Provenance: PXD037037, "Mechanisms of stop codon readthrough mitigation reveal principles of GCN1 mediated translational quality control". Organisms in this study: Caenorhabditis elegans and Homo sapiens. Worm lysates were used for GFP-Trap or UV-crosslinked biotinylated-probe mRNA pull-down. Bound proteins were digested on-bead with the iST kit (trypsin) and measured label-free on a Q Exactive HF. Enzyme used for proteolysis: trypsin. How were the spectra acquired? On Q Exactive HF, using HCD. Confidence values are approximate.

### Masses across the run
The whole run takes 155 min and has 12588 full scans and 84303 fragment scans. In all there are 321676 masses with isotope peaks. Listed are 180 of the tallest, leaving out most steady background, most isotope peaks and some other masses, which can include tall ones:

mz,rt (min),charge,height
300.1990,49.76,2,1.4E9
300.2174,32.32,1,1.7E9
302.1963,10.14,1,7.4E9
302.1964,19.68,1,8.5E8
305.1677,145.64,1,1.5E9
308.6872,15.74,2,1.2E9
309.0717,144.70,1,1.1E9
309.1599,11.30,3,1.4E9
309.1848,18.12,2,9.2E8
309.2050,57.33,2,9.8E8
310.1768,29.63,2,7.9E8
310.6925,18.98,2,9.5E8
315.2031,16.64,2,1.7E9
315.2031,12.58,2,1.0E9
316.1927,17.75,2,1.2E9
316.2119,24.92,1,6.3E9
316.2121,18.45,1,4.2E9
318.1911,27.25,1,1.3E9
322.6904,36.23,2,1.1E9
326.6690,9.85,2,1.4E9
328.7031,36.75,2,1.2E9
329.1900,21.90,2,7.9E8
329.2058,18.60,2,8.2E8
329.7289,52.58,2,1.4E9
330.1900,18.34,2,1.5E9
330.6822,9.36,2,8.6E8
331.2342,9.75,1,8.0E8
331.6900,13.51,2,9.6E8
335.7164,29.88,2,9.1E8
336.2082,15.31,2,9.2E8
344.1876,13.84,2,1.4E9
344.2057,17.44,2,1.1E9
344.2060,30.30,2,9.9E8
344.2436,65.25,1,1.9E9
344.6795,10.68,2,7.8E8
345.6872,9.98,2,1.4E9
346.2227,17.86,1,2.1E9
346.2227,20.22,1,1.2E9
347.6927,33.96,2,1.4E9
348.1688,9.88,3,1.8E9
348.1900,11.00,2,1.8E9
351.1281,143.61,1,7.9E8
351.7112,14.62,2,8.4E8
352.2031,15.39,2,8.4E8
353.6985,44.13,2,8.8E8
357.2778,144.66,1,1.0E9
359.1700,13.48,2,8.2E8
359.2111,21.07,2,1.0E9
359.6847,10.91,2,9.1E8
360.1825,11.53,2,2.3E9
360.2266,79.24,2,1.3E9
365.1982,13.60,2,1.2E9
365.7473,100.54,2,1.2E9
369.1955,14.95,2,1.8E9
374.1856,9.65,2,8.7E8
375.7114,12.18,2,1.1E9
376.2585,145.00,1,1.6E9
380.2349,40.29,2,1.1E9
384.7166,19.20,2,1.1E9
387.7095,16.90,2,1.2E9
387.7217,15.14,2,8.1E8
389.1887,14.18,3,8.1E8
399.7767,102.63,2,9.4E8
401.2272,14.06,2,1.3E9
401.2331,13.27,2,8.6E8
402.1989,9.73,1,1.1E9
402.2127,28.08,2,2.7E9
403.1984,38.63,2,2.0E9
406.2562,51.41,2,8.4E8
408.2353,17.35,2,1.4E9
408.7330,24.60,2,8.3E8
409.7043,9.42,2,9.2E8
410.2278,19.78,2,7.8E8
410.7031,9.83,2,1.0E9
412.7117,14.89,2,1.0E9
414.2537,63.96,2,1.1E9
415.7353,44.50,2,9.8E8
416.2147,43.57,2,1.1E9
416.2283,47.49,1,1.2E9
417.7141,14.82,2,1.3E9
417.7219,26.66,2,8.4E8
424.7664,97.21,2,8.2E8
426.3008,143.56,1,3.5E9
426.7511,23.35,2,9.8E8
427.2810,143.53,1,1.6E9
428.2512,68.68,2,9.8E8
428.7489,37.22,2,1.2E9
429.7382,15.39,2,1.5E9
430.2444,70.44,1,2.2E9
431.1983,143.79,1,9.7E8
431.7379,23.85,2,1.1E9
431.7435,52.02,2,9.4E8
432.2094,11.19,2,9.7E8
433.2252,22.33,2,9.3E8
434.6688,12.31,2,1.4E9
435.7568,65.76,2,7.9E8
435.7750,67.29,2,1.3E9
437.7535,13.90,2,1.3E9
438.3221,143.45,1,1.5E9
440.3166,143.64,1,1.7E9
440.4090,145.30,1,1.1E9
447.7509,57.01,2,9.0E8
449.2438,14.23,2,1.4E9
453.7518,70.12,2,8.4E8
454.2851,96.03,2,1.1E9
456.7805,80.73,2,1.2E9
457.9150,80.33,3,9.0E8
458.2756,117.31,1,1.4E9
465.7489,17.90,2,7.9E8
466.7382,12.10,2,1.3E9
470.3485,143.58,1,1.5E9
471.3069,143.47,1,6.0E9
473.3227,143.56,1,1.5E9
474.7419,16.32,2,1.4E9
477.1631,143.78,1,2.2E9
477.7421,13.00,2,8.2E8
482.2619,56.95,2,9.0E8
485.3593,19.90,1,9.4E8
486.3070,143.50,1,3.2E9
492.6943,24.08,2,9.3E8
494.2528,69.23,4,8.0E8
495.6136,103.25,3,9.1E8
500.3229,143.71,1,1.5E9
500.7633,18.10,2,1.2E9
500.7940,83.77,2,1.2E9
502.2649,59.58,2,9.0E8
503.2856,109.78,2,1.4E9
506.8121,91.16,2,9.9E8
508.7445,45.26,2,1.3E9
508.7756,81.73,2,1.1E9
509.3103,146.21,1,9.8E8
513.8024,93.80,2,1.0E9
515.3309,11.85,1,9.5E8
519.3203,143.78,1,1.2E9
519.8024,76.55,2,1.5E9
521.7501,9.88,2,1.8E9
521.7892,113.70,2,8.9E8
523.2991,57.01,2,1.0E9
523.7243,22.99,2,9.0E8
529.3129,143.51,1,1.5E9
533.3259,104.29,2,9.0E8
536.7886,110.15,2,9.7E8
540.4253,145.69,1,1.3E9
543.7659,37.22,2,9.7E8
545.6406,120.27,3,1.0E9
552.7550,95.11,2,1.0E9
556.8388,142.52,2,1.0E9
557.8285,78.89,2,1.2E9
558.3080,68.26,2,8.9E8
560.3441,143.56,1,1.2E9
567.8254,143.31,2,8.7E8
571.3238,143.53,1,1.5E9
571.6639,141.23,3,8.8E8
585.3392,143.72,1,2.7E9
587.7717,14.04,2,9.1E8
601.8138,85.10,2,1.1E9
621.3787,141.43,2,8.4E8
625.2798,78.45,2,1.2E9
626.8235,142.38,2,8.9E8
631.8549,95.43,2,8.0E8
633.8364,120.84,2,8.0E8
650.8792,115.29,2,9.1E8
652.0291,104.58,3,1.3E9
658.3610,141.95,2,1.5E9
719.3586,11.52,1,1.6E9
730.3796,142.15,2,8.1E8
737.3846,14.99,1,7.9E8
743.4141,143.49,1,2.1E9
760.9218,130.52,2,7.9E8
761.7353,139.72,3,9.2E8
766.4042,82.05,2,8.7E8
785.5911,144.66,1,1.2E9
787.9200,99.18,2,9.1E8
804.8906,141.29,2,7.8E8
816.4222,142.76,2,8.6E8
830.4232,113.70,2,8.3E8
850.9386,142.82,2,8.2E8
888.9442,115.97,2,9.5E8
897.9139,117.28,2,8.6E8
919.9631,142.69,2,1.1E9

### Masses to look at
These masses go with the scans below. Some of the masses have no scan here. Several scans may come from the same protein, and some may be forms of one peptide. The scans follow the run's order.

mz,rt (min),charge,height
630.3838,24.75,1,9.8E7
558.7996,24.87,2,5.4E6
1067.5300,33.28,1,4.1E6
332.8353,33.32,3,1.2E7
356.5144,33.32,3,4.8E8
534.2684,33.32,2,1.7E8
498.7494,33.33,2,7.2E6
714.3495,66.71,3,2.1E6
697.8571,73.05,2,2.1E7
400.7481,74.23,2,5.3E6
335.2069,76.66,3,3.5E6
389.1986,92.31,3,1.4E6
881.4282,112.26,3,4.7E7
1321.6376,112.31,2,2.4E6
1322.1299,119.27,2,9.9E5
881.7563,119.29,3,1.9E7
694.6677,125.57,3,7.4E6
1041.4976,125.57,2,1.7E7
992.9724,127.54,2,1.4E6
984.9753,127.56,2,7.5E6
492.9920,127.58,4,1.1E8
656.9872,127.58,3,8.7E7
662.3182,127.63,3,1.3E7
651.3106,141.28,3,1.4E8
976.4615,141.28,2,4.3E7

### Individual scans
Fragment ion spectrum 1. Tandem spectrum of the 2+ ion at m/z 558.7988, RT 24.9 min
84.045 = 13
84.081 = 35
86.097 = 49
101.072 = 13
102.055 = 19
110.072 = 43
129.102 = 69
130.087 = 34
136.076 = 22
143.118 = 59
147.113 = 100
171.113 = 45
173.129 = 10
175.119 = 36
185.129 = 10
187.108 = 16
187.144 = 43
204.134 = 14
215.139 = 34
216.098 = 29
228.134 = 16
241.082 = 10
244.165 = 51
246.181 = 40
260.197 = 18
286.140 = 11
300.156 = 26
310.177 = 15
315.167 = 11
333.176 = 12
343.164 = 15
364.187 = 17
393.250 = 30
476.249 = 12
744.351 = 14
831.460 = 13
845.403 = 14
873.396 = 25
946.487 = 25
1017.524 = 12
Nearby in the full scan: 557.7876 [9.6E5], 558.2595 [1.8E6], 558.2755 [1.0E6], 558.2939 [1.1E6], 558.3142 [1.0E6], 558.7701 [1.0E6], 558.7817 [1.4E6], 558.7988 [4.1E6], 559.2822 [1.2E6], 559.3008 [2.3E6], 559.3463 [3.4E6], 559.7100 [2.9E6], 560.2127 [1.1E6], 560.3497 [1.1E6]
Possible identities: {"VADGLQEAK[Carboxymethyl]K": 0.70}
Annotated peaks: 84.05 immonium E-H2O; 84.08 immonium K-NH3; 86.10 immonium L/I; 101.07 immonium Q; 102.06 immonium E; 129.10 y1-H2O; 130.09 y1-NH3; 143.12 a2; 147.11 y1; 171.11 b2; 286.14 b3; 315.17 a4; 343.16 b4; 831.46 y7; 946.49 y8; 1017.52 y9

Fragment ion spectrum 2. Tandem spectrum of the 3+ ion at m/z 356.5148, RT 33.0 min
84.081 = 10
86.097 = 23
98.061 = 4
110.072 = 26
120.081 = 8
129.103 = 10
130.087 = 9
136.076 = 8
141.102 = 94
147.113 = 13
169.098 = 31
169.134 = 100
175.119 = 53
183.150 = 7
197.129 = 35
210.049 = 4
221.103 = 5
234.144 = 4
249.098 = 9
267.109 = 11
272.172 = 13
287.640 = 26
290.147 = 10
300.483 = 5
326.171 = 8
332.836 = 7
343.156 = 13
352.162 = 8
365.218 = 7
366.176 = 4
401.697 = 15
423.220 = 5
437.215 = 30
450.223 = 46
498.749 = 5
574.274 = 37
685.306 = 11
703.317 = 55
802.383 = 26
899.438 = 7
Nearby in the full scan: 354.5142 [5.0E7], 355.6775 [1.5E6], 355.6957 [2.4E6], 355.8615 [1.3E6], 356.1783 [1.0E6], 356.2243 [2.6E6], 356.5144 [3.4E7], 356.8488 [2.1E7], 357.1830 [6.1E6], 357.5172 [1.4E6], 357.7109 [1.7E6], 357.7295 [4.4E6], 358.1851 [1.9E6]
Possible identities: {"APPVEHFDR": 0.99}
Annotated peaks: 110.07 immonium H; 120.08 immonium F; 141.10 a2; 169.10 b2; 169.13 int PV-CO; 175.12 y1; 197.13 int PV; 249.10 int EH-H2O; 267.11 int EH; 287.64 y4^2; 290.15 y2; 300.48 y7^3; 326.17 int PVE; 332.84 y8^3; 343.16 y5-H2O^2; 352.16 y5^2; 365.22 b4; 366.18 int VEH; 401.70 y6^2; 437.22 y3; 450.22 y7^2; 498.75 y8^2; 574.27 y4; 685.31 y5-H2O; 703.32 y5; 802.38 y6; 899.44 y7

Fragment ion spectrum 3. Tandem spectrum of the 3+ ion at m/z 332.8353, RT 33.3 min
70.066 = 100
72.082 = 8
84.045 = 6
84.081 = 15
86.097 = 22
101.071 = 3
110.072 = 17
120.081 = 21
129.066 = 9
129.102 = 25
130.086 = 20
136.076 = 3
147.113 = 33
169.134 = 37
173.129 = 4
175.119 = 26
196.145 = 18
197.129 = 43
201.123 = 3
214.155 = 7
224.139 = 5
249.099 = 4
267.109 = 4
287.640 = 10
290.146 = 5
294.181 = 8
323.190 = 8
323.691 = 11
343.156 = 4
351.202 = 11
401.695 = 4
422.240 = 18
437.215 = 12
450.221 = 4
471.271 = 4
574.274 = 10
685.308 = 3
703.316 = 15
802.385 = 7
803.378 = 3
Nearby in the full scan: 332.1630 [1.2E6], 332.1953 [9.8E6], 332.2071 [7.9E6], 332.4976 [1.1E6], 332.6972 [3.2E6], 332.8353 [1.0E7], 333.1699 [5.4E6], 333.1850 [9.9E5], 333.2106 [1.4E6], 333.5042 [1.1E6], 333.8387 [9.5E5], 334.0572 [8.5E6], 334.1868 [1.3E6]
Relative to scan 2, this peptide measures about 71.04 Da lighter. The two peak together, so the shorter may have broken off the longer in the ion source. The peaks in common include that scan's y2, y3, y4, y4^2, y5, y6, y6^2 and y7^2. Moved by the same mass: scan 2's b4 to 294.18 (b3 here).
Possible identities: {"PPVEHFDR": 0.99}
Annotated peaks: 70.07 immonium P; 72.08 immonium V; 84.05 immonium E-H2O; 110.07 immonium H; 120.08 immonium F; 169.13 int PV-CO; 175.12 y1; 197.13 int PV; 249.10 int EH-H2O; 267.11 int EH; 287.64 y4^2; 290.15 y2; 294.18 b3; 343.16 y5-H2O^2; 401.70 y6^2; 437.22 y3; 450.22 y7^2; 574.27 y4; 685.31 y5-H2O; 703.32 y5; 802.39 y6

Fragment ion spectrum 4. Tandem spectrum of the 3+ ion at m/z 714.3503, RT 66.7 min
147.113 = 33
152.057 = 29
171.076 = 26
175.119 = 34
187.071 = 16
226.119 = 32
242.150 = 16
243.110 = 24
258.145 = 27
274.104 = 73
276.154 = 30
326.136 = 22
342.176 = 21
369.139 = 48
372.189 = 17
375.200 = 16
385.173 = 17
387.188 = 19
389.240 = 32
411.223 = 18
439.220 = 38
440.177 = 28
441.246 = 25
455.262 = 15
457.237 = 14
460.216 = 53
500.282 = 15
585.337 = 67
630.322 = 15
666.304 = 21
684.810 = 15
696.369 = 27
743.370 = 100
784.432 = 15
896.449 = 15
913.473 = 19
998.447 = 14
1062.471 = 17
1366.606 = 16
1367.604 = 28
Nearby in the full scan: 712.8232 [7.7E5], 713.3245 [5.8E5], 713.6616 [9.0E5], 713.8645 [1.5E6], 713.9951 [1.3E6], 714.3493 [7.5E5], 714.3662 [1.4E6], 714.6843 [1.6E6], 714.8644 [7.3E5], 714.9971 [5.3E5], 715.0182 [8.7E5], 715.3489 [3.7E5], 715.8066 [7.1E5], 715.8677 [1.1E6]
Possible identities: {"IVNQVAGQP[Oxidation]GVDGM[Oxidation]P[Oxidation]GLP[Oxidation]GDR": 0.35}
Annotated peaks: 175.12 y1; 342.18 int VNQ; 372.19 y7^2; 385.17 int P[Oxidation]GVD; 441.25 int VNQV; 455.26 b4; 460.22 y4; 630.32 y6; 666.30 y13^2; 743.37 y7

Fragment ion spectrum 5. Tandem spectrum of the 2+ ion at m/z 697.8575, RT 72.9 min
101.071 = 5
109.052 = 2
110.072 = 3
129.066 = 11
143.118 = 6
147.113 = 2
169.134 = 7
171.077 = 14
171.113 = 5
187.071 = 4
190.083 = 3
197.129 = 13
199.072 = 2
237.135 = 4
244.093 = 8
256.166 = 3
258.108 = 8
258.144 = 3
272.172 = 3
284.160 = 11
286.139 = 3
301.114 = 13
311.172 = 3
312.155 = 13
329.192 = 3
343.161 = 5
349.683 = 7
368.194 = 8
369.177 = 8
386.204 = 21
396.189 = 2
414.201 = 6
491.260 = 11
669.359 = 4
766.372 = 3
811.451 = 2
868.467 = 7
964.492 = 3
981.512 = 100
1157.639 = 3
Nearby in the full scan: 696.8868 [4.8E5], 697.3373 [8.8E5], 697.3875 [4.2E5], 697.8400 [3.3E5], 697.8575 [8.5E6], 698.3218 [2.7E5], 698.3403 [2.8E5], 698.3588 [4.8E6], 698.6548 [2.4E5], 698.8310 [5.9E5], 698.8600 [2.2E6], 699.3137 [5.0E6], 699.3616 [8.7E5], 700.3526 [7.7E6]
Possible identities: {"GADGLP[Oxidation]GLP[Oxidation]GAQGPR": 0.75}
Annotated peaks: 101.07 a2; 129.07 b2; 143.12 int GL-CO; 171.08 int P[Oxidation]G; 171.11 int GL; 187.07 int AD; 244.09 b3; 272.17 y2; 284.16 int GLP[Oxidation]; 286.14 int DGL; 301.11 b4; 329.19 y3; 349.68 y7^2; 386.20 a5; 396.19 b5-H2O; 414.20 b5; 491.26 y10^2; 811.45 y8; 868.47 y9; 964.49 y10-NH3; 981.51 y10

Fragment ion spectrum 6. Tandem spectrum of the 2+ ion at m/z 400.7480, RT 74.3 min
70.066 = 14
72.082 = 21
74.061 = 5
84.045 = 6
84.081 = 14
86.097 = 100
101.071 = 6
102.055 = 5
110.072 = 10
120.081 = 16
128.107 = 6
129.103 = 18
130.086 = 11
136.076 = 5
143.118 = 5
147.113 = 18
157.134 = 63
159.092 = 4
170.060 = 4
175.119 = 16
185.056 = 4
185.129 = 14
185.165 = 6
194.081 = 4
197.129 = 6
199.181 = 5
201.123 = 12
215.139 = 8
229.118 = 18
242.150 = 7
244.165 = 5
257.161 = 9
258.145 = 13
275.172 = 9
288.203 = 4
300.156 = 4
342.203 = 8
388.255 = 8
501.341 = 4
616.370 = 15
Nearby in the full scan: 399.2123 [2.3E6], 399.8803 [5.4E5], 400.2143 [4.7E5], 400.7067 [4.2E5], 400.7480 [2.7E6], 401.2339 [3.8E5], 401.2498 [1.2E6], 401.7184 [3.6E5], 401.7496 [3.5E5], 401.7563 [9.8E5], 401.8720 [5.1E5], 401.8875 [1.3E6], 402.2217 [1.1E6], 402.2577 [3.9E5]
Possible identities: {"AIIDLQK": 0.65}
Annotated peaks: 84.05 immonium Q-NH3; 84.08 immonium K-NH3; 86.10 immonium L/I; 101.07 immonium Q; 129.10 y1-H2O; 130.09 y1-NH3; 147.11 y1; 157.13 a2; 185.13 b2; 201.12 int ID-CO; 229.12 int ID; 242.15 int LQ; 257.16 y2-H2O; 258.15 y2-NH3; 275.17 y2; 342.20 int IID; 388.26 y3; 616.37 y5

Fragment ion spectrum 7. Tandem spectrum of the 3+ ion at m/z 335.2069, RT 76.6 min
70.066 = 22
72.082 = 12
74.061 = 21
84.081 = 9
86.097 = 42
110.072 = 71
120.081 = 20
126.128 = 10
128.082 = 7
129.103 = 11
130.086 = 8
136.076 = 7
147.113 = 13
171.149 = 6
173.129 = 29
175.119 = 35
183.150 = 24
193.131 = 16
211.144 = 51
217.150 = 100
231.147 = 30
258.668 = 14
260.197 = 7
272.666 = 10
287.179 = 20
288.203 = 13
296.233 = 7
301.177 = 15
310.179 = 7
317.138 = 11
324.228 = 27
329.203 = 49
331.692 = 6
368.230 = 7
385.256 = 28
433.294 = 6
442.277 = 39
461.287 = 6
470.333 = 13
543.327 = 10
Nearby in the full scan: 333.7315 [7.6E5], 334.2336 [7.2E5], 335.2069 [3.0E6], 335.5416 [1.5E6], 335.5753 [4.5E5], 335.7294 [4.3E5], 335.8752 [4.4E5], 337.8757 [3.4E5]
Possible identities: no reliable match

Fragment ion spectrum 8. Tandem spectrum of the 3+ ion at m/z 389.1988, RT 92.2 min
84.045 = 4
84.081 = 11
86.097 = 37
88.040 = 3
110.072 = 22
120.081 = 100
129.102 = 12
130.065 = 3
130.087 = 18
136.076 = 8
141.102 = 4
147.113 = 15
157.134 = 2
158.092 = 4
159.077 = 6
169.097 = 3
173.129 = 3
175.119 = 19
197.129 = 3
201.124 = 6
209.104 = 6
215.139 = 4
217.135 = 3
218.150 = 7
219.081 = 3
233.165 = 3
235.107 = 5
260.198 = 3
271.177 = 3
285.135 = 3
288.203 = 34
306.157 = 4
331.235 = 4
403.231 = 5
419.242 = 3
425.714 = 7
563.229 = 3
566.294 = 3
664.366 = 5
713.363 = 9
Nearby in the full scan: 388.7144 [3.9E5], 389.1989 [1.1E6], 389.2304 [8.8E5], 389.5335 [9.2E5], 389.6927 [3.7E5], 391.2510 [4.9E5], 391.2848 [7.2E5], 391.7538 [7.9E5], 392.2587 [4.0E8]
Possible identities: {"FPAHFYDLR": 0.99}
Annotated peaks: 86.10 immonium L/I; 88.04 immonium D; 110.07 immonium H; 120.08 immonium F; 136.08 immonium Y; 141.10 int PA-CO; 158.09 y1-NH3; 169.10 int PA; 175.12 y1; 209.10 int AH; 217.14 a2; 271.18 y2-NH3; 285.14 int HF; 288.20 y2; 306.16 int PAH; 403.23 y3; 425.71 y6^2; 563.23 int HFYD; 566.29 y4; 713.36 y5

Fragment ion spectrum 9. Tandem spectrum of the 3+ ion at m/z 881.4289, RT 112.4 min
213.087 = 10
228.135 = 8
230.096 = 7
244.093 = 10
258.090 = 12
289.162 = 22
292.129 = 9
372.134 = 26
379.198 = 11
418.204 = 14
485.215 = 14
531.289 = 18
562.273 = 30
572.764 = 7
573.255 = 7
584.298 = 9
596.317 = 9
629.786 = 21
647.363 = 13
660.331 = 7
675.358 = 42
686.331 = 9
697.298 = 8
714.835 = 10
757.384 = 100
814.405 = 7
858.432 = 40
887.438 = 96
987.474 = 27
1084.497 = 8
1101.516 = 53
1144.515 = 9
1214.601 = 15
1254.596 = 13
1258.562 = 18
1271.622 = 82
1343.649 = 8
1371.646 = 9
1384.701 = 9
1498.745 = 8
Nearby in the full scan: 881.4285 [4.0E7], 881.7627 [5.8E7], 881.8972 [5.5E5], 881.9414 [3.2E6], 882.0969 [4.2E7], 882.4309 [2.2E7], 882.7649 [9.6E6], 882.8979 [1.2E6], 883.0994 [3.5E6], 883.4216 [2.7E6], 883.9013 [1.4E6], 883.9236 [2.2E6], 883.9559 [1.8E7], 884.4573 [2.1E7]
Possible identities: {"YQNRIPDPC[Carbamidomethyl]NIGLNETPEIENR": 0.99}
Annotated peaks: 213.09 int PD; 228.14 int NI; 230.10 int PC[Carbamidomethyl]-CO; 244.09 int NE; 258.09 int PC[Carbamidomethyl]; 289.16 y2; 292.13 b2; 372.13 int PC[Carbamidomethyl]N; 379.20 y6^2; 418.20 y3; 485.22 int PC[Carbamidomethyl]NI; 531.29 y4; 562.27 b4; 572.76 b9^2; 629.79 b10^2; 647.36 a5; 660.33 y5; 675.36 b5; 686.33 b11^2; 697.30 int PDPC[Carbamidomethyl]NI; 714.84 b12^2; 757.38 y6; 858.43 y7; 887.44 b7; 987.47 y8; 1084.50 y9-NH3; 1101.52 y9; 1144.52 b9; 1214.60 y10; 1254.60 y11-NH3; 1258.56 b10; 1271.62 y11; 1343.65 a11; 1371.65 b11; 1384.70 y12; 1498.75 y13

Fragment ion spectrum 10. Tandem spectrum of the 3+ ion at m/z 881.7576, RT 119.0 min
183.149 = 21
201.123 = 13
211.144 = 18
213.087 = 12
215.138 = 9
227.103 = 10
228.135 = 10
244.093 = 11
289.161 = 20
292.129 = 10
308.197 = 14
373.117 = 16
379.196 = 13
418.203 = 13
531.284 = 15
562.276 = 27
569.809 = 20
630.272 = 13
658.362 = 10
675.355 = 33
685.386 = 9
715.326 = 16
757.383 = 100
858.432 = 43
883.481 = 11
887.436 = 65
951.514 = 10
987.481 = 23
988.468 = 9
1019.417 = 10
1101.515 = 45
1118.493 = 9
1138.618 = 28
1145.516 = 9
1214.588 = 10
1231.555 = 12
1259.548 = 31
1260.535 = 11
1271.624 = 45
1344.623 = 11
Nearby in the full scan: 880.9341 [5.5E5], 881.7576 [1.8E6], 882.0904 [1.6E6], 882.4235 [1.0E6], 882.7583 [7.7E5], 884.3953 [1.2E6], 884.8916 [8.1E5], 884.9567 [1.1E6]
Against scan 9, this peptide measures about 0.99 Da heavier. Shared peaks include that scan's y4, y6, y6^2, y7, y8, y9, y10 and y11. Shifted by that mass, divided by the ion's charge: scan 9's b10 to 1259.55, b10^2 to 630.27, b12^2 to 715.33.
Possible identities: {"YQNRIPDPC[Carbamidomethyl]N[Deamidated]IGLNETPEIENR": 0.90}
Annotated peaks: 183.15 int IP-CO; 211.14 int IP; 213.09 int PD; 227.10 int PE; 228.14 int LN; 244.09 int NE; 289.16 y2; 292.13 b2; 373.12 int DPC[Carbamidomethyl]; 379.20 y6^2; 418.20 y3; 531.28 y4; 562.28 b4; 630.27 b10^2; 675.36 b5; 715.33 b12^2; 757.38 y6; 858.43 y7; 887.44 b7; 987.48 y8; 1101.52 y9; 1214.59 y10; 1231.56 a10; 1259.55 b10; 1271.62 y11

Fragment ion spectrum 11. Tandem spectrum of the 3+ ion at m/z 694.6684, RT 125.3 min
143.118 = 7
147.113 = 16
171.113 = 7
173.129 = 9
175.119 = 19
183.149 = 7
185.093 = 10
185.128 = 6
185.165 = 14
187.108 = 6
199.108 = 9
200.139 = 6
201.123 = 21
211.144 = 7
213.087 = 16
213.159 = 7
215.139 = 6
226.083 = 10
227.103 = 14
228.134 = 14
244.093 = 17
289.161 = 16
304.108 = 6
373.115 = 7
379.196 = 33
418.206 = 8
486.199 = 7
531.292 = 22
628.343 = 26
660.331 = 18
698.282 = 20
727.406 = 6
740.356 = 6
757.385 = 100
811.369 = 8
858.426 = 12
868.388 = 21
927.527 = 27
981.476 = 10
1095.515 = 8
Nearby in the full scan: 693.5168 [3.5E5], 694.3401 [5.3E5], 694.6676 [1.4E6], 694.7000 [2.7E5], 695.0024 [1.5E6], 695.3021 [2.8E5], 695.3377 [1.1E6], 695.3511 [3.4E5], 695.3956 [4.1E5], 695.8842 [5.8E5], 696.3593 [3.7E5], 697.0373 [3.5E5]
Relative to scan 10, this peptide measures about 561.27 Da lighter. Recurring here: scan 10's y2, y3, y4, y6, y6^2 and y7. Moved by the same mass: that scan's b10 to 698.28 (b6 here).
Possible identities: {"IPDPC[Carbamidomethyl]N[Deamidated]IGLNETPEIENR": 0.95}
Annotated peaks: 143.12 int IG-CO; 171.11 int IG; 175.12 y1; 183.15 a2; 185.09 int PD-CO; 199.11 int TP; 200.14 int LN-CO; 211.14 b2; 213.09 int PD; 226.08 int NE-H2O; 227.10 int PE; 228.13 int LN; 244.09 int NE; 289.16 y2; 379.20 y6^2; 418.21 y3; 486.20 int PC[Carbamidomethyl]N[Deamidated]I; 531.29 y4; 660.33 y5; 698.28 b6; 740.36 y6-NH3; 757.39 y6; 811.37 b7; 858.43 y7; 868.39 b8; 981.48 b9; 1095.52 b10

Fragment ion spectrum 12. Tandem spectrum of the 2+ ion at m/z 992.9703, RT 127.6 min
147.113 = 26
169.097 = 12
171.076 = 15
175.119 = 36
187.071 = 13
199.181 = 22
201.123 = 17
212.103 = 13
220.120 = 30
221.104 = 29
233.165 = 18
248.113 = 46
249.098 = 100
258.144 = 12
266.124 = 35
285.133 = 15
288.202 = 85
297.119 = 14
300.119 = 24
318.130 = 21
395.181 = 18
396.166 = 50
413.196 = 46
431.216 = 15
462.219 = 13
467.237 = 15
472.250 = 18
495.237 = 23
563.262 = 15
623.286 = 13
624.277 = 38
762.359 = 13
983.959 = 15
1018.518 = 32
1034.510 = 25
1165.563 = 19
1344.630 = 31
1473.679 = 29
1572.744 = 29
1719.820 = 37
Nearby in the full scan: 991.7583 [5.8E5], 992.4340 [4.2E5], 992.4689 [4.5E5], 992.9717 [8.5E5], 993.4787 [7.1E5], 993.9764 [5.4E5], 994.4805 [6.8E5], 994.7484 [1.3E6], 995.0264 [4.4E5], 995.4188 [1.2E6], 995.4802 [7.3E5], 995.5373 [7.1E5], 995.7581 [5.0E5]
Possible identities: {"QHFVEYFP[Oxidation]AHFYDLR": 0.40, "QHFVEYFPAH[Oxidation]FYDLR": 0.20}
The site of the modification is ambiguous.
Annotated peaks (best match): 175.12 y1; 248.11 b2-H2O; 249.10 b2-NH3; 266.12 b2; 285.13 int HF; 288.20 y2; 395.18 b3-H2O; 396.17 b3-NH3; 413.20 b3; 495.24 b4-NH3; 623.29 b5-H2O; 624.28 b5-NH3; 983.96 prec-H2O^2; 1034.51 y8; 1344.63 y10; 1473.68 y11; 1572.74 y12; 1719.82 y13

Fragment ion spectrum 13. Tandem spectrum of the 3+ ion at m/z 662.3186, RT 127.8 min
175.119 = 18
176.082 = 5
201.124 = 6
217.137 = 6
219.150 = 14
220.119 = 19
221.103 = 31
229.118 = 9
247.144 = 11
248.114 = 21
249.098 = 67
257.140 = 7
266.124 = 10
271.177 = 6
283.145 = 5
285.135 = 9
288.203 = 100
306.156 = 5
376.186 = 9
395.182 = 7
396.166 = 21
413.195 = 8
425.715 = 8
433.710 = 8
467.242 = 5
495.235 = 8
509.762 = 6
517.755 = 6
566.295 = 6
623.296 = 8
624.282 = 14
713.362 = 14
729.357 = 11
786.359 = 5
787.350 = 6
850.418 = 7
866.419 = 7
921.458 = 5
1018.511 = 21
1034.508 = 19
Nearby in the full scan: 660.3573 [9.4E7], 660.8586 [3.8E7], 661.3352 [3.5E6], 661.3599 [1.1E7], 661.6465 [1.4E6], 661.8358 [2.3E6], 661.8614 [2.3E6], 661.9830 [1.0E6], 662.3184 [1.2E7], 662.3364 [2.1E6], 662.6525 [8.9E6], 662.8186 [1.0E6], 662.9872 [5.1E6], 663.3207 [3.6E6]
Against scan 8, this peptide measures about 819.36 Da heavier. Recurring here: that scan's y1, y2, y4, y5 and y6^2.
Possible identities: {"QHFVEYFP[Oxidation]AHFYDLR": 0.70}
Annotated peaks: 175.12 y1; 201.12 int VE-CO; 219.15 int FV-CO; 229.12 int VE; 247.14 int FV; 248.11 b2-H2O; 249.10 b2-NH3; 257.14 int HF-CO; 266.12 b2; 271.18 y2-NH3; 285.14 int HF; 288.20 y2; 376.19 int FVE; 395.18 b3-H2O; 396.17 b3-NH3; 413.20 b3; 425.72 y6^2; 495.24 b4-NH3; 517.76 y8^2; 566.30 y4; 623.30 b5-H2O; 624.28 b5-NH3; 713.36 y5; 786.36 b6-H2O; 787.35 b6-NH3; 850.42 y6; 921.46 y7; 1034.51 y8

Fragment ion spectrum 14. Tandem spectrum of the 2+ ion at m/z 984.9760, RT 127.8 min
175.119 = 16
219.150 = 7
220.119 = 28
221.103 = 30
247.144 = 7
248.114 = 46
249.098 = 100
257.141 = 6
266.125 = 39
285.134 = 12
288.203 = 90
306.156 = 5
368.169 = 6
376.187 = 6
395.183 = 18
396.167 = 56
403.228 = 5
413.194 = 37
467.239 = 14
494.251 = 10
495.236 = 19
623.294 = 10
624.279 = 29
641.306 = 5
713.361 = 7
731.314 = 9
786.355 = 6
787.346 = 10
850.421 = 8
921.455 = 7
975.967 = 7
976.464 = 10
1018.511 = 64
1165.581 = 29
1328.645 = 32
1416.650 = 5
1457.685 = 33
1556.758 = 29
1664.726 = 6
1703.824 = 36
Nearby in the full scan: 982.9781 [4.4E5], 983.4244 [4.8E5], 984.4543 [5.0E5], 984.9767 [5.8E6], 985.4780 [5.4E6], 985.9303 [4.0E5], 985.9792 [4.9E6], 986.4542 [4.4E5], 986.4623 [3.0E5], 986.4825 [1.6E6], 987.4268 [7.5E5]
Relative to scan 8, this peptide measures about 803.36 Da heavier. The peaks in common include that scan's y1, y2, y3 and y5.
Possible identities: {"QHFVEYFPAHFYDLR": 0.99}
Annotated peaks: 175.12 y1; 219.15 int FV-CO; 247.14 int FV; 248.11 b2-H2O; 249.10 b2-NH3; 257.14 int HF-CO; 266.13 b2; 285.13 int HF; 288.20 y2; 306.16 int PAH; 376.19 int FVE; 395.18 b3-H2O; 396.17 b3-NH3; 403.23 y3; 413.19 b3; 494.25 b4-H2O; 495.24 b4-NH3; 623.29 b5-H2O; 624.28 b5-NH3; 641.31 b5; 713.36 y5; 731.31 int PAHFYD; 786.36 b6-H2O; 787.35 b6-NH3; 850.42 y6; 921.46 y7; 975.97 prec-H2O^2; 976.46 prec-NH3^2; 1018.51 y8; 1165.58 y9; 1328.65 y10; 1457.69 y11; 1556.76 y12; 1664.73 b13-NH3; 1703.82 y13

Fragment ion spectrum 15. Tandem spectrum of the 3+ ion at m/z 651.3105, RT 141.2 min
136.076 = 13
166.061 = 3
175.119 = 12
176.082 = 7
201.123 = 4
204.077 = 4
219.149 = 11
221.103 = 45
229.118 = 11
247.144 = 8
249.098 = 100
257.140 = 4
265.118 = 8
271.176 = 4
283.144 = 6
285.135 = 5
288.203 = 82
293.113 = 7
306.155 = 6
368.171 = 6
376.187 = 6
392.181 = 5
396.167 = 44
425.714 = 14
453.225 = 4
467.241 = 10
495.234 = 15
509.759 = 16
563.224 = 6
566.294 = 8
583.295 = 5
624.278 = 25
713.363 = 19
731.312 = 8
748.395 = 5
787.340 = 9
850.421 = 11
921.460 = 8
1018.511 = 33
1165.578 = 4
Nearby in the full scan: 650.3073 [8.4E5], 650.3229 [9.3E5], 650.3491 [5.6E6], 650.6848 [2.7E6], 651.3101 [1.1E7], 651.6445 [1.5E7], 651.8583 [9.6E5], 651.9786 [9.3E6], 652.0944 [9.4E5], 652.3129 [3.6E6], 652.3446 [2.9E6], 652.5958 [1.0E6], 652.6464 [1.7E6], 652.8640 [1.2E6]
Relative to scan 14, the neutral mass is about 17.03 Da lighter. Shared peaks include scan 14's y1, y2, y5, y6, y7, y8 and y9. Shifted by that mass: that scan's b2 to 249.10, b3 to 396.17, b5 to 624.28.
Possible identities: {"[Gln->pyro-Glu]-QHFVEYFPAHFYDLR": 0.99}
Annotated peaks: 136.08 immonium Y; 175.12 y1; 201.12 int VE-CO; 219.15 int FV-CO; 221.10 a2; 229.12 int VE; 247.14 int FV; 249.10 b2; 257.14 int HF-CO; 265.12 int EY-CO; 271.18 y2-NH3; 285.14 int HF; 288.20 y2; 293.11 int EY; 306.16 int PAH; 368.17 a3; 376.19 int FVE; 392.18 int VEY; 396.17 b3; 425.71 y6^2; 453.23 int FPAH; 467.24 a4; 495.23 b4; 509.76 y8^2; 563.22 int HFYD; 566.29 y4; 583.30 y9^2; 624.28 b5; 713.36 y5; 731.31 int PAHFYD; 787.34 b6; 850.42 y6; 921.46 y7; 1018.51 y8; 1165.58 y9

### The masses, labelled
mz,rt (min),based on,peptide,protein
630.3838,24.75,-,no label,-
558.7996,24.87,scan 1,VADGLQEAK[Carboxymethyl]K (uncertain),"atp-5, if the peptide is right"
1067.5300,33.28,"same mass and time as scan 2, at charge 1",APPVEHFDR,atp-5
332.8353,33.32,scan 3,PPVEHFDR,atp-5
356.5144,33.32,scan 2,APPVEHFDR,atp-5
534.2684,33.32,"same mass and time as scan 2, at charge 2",APPVEHFDR,atp-5
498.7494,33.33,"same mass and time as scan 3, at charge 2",PPVEHFDR,atp-5
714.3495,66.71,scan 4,IVNQVAGQP[Oxidation]GVDGM[Oxidation]P[Oxidation]GLP[Oxidation]GDR (only a guess),"emb-9, if the peptide is right"
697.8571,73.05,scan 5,GADGLP[Oxidation]GLP[Oxidation]GAQGPR (uncertain),"emb-9, if the peptide is right"
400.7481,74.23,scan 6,AIIDLQK (uncertain),-
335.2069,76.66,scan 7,no label,-
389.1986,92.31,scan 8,FPAHFYDLR,atp-5
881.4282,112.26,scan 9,YQNRIPDPC[Carbamidomethyl]NIGLNETPEIENR,atp-5
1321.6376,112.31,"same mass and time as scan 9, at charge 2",YQNRIPDPC[Carbamidomethyl]NIGLNETPEIENR,atp-5
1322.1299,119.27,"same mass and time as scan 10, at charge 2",YQNRIPDPC[Carbamidomethyl]N[Deamidated]IGLNETPEIENR,atp-5
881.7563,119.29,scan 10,YQNRIPDPC[Carbamidomethyl]N[Deamidated]IGLNETPEIENR,atp-5
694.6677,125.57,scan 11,IPDPC[Carbamidomethyl]N[Deamidated]IGLNETPEIENR,atp-5
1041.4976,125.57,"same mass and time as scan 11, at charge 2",IPDPC[Carbamidomethyl]N[Deamidated]IGLNETPEIENR,atp-5
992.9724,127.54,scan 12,QHFVEYFP[Oxidation]AHFYDLR (only a guess),"atp-5, if the peptide is right"
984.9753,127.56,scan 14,QHFVEYFPAHFYDLR,atp-5
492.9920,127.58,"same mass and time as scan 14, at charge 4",QHFVEYFPAHFYDLR,atp-5
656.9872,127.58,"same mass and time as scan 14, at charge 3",QHFVEYFPAHFYDLR,atp-5
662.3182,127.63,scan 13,QHFVEYFP[Oxidation]AHFYDLR (uncertain),"atp-5, if the peptide is right"
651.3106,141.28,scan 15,[Gln->pyro-Glu]-QHFVEYFPAHFYDLR,atp-5
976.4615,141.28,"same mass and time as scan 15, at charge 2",[Gln->pyro-Glu]-QHFVEYFPAHFYDLR,atp-5

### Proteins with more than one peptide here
- Scans 2, 3, 8, 9, 10, 11, 14 and 15: 6 peptides of ATP synthase subunit d, mitochondrial (atp-5, Q17763). These scans cover residues 130-175 of its 191 residues. Scans 1, 12 and 13 may belong here too.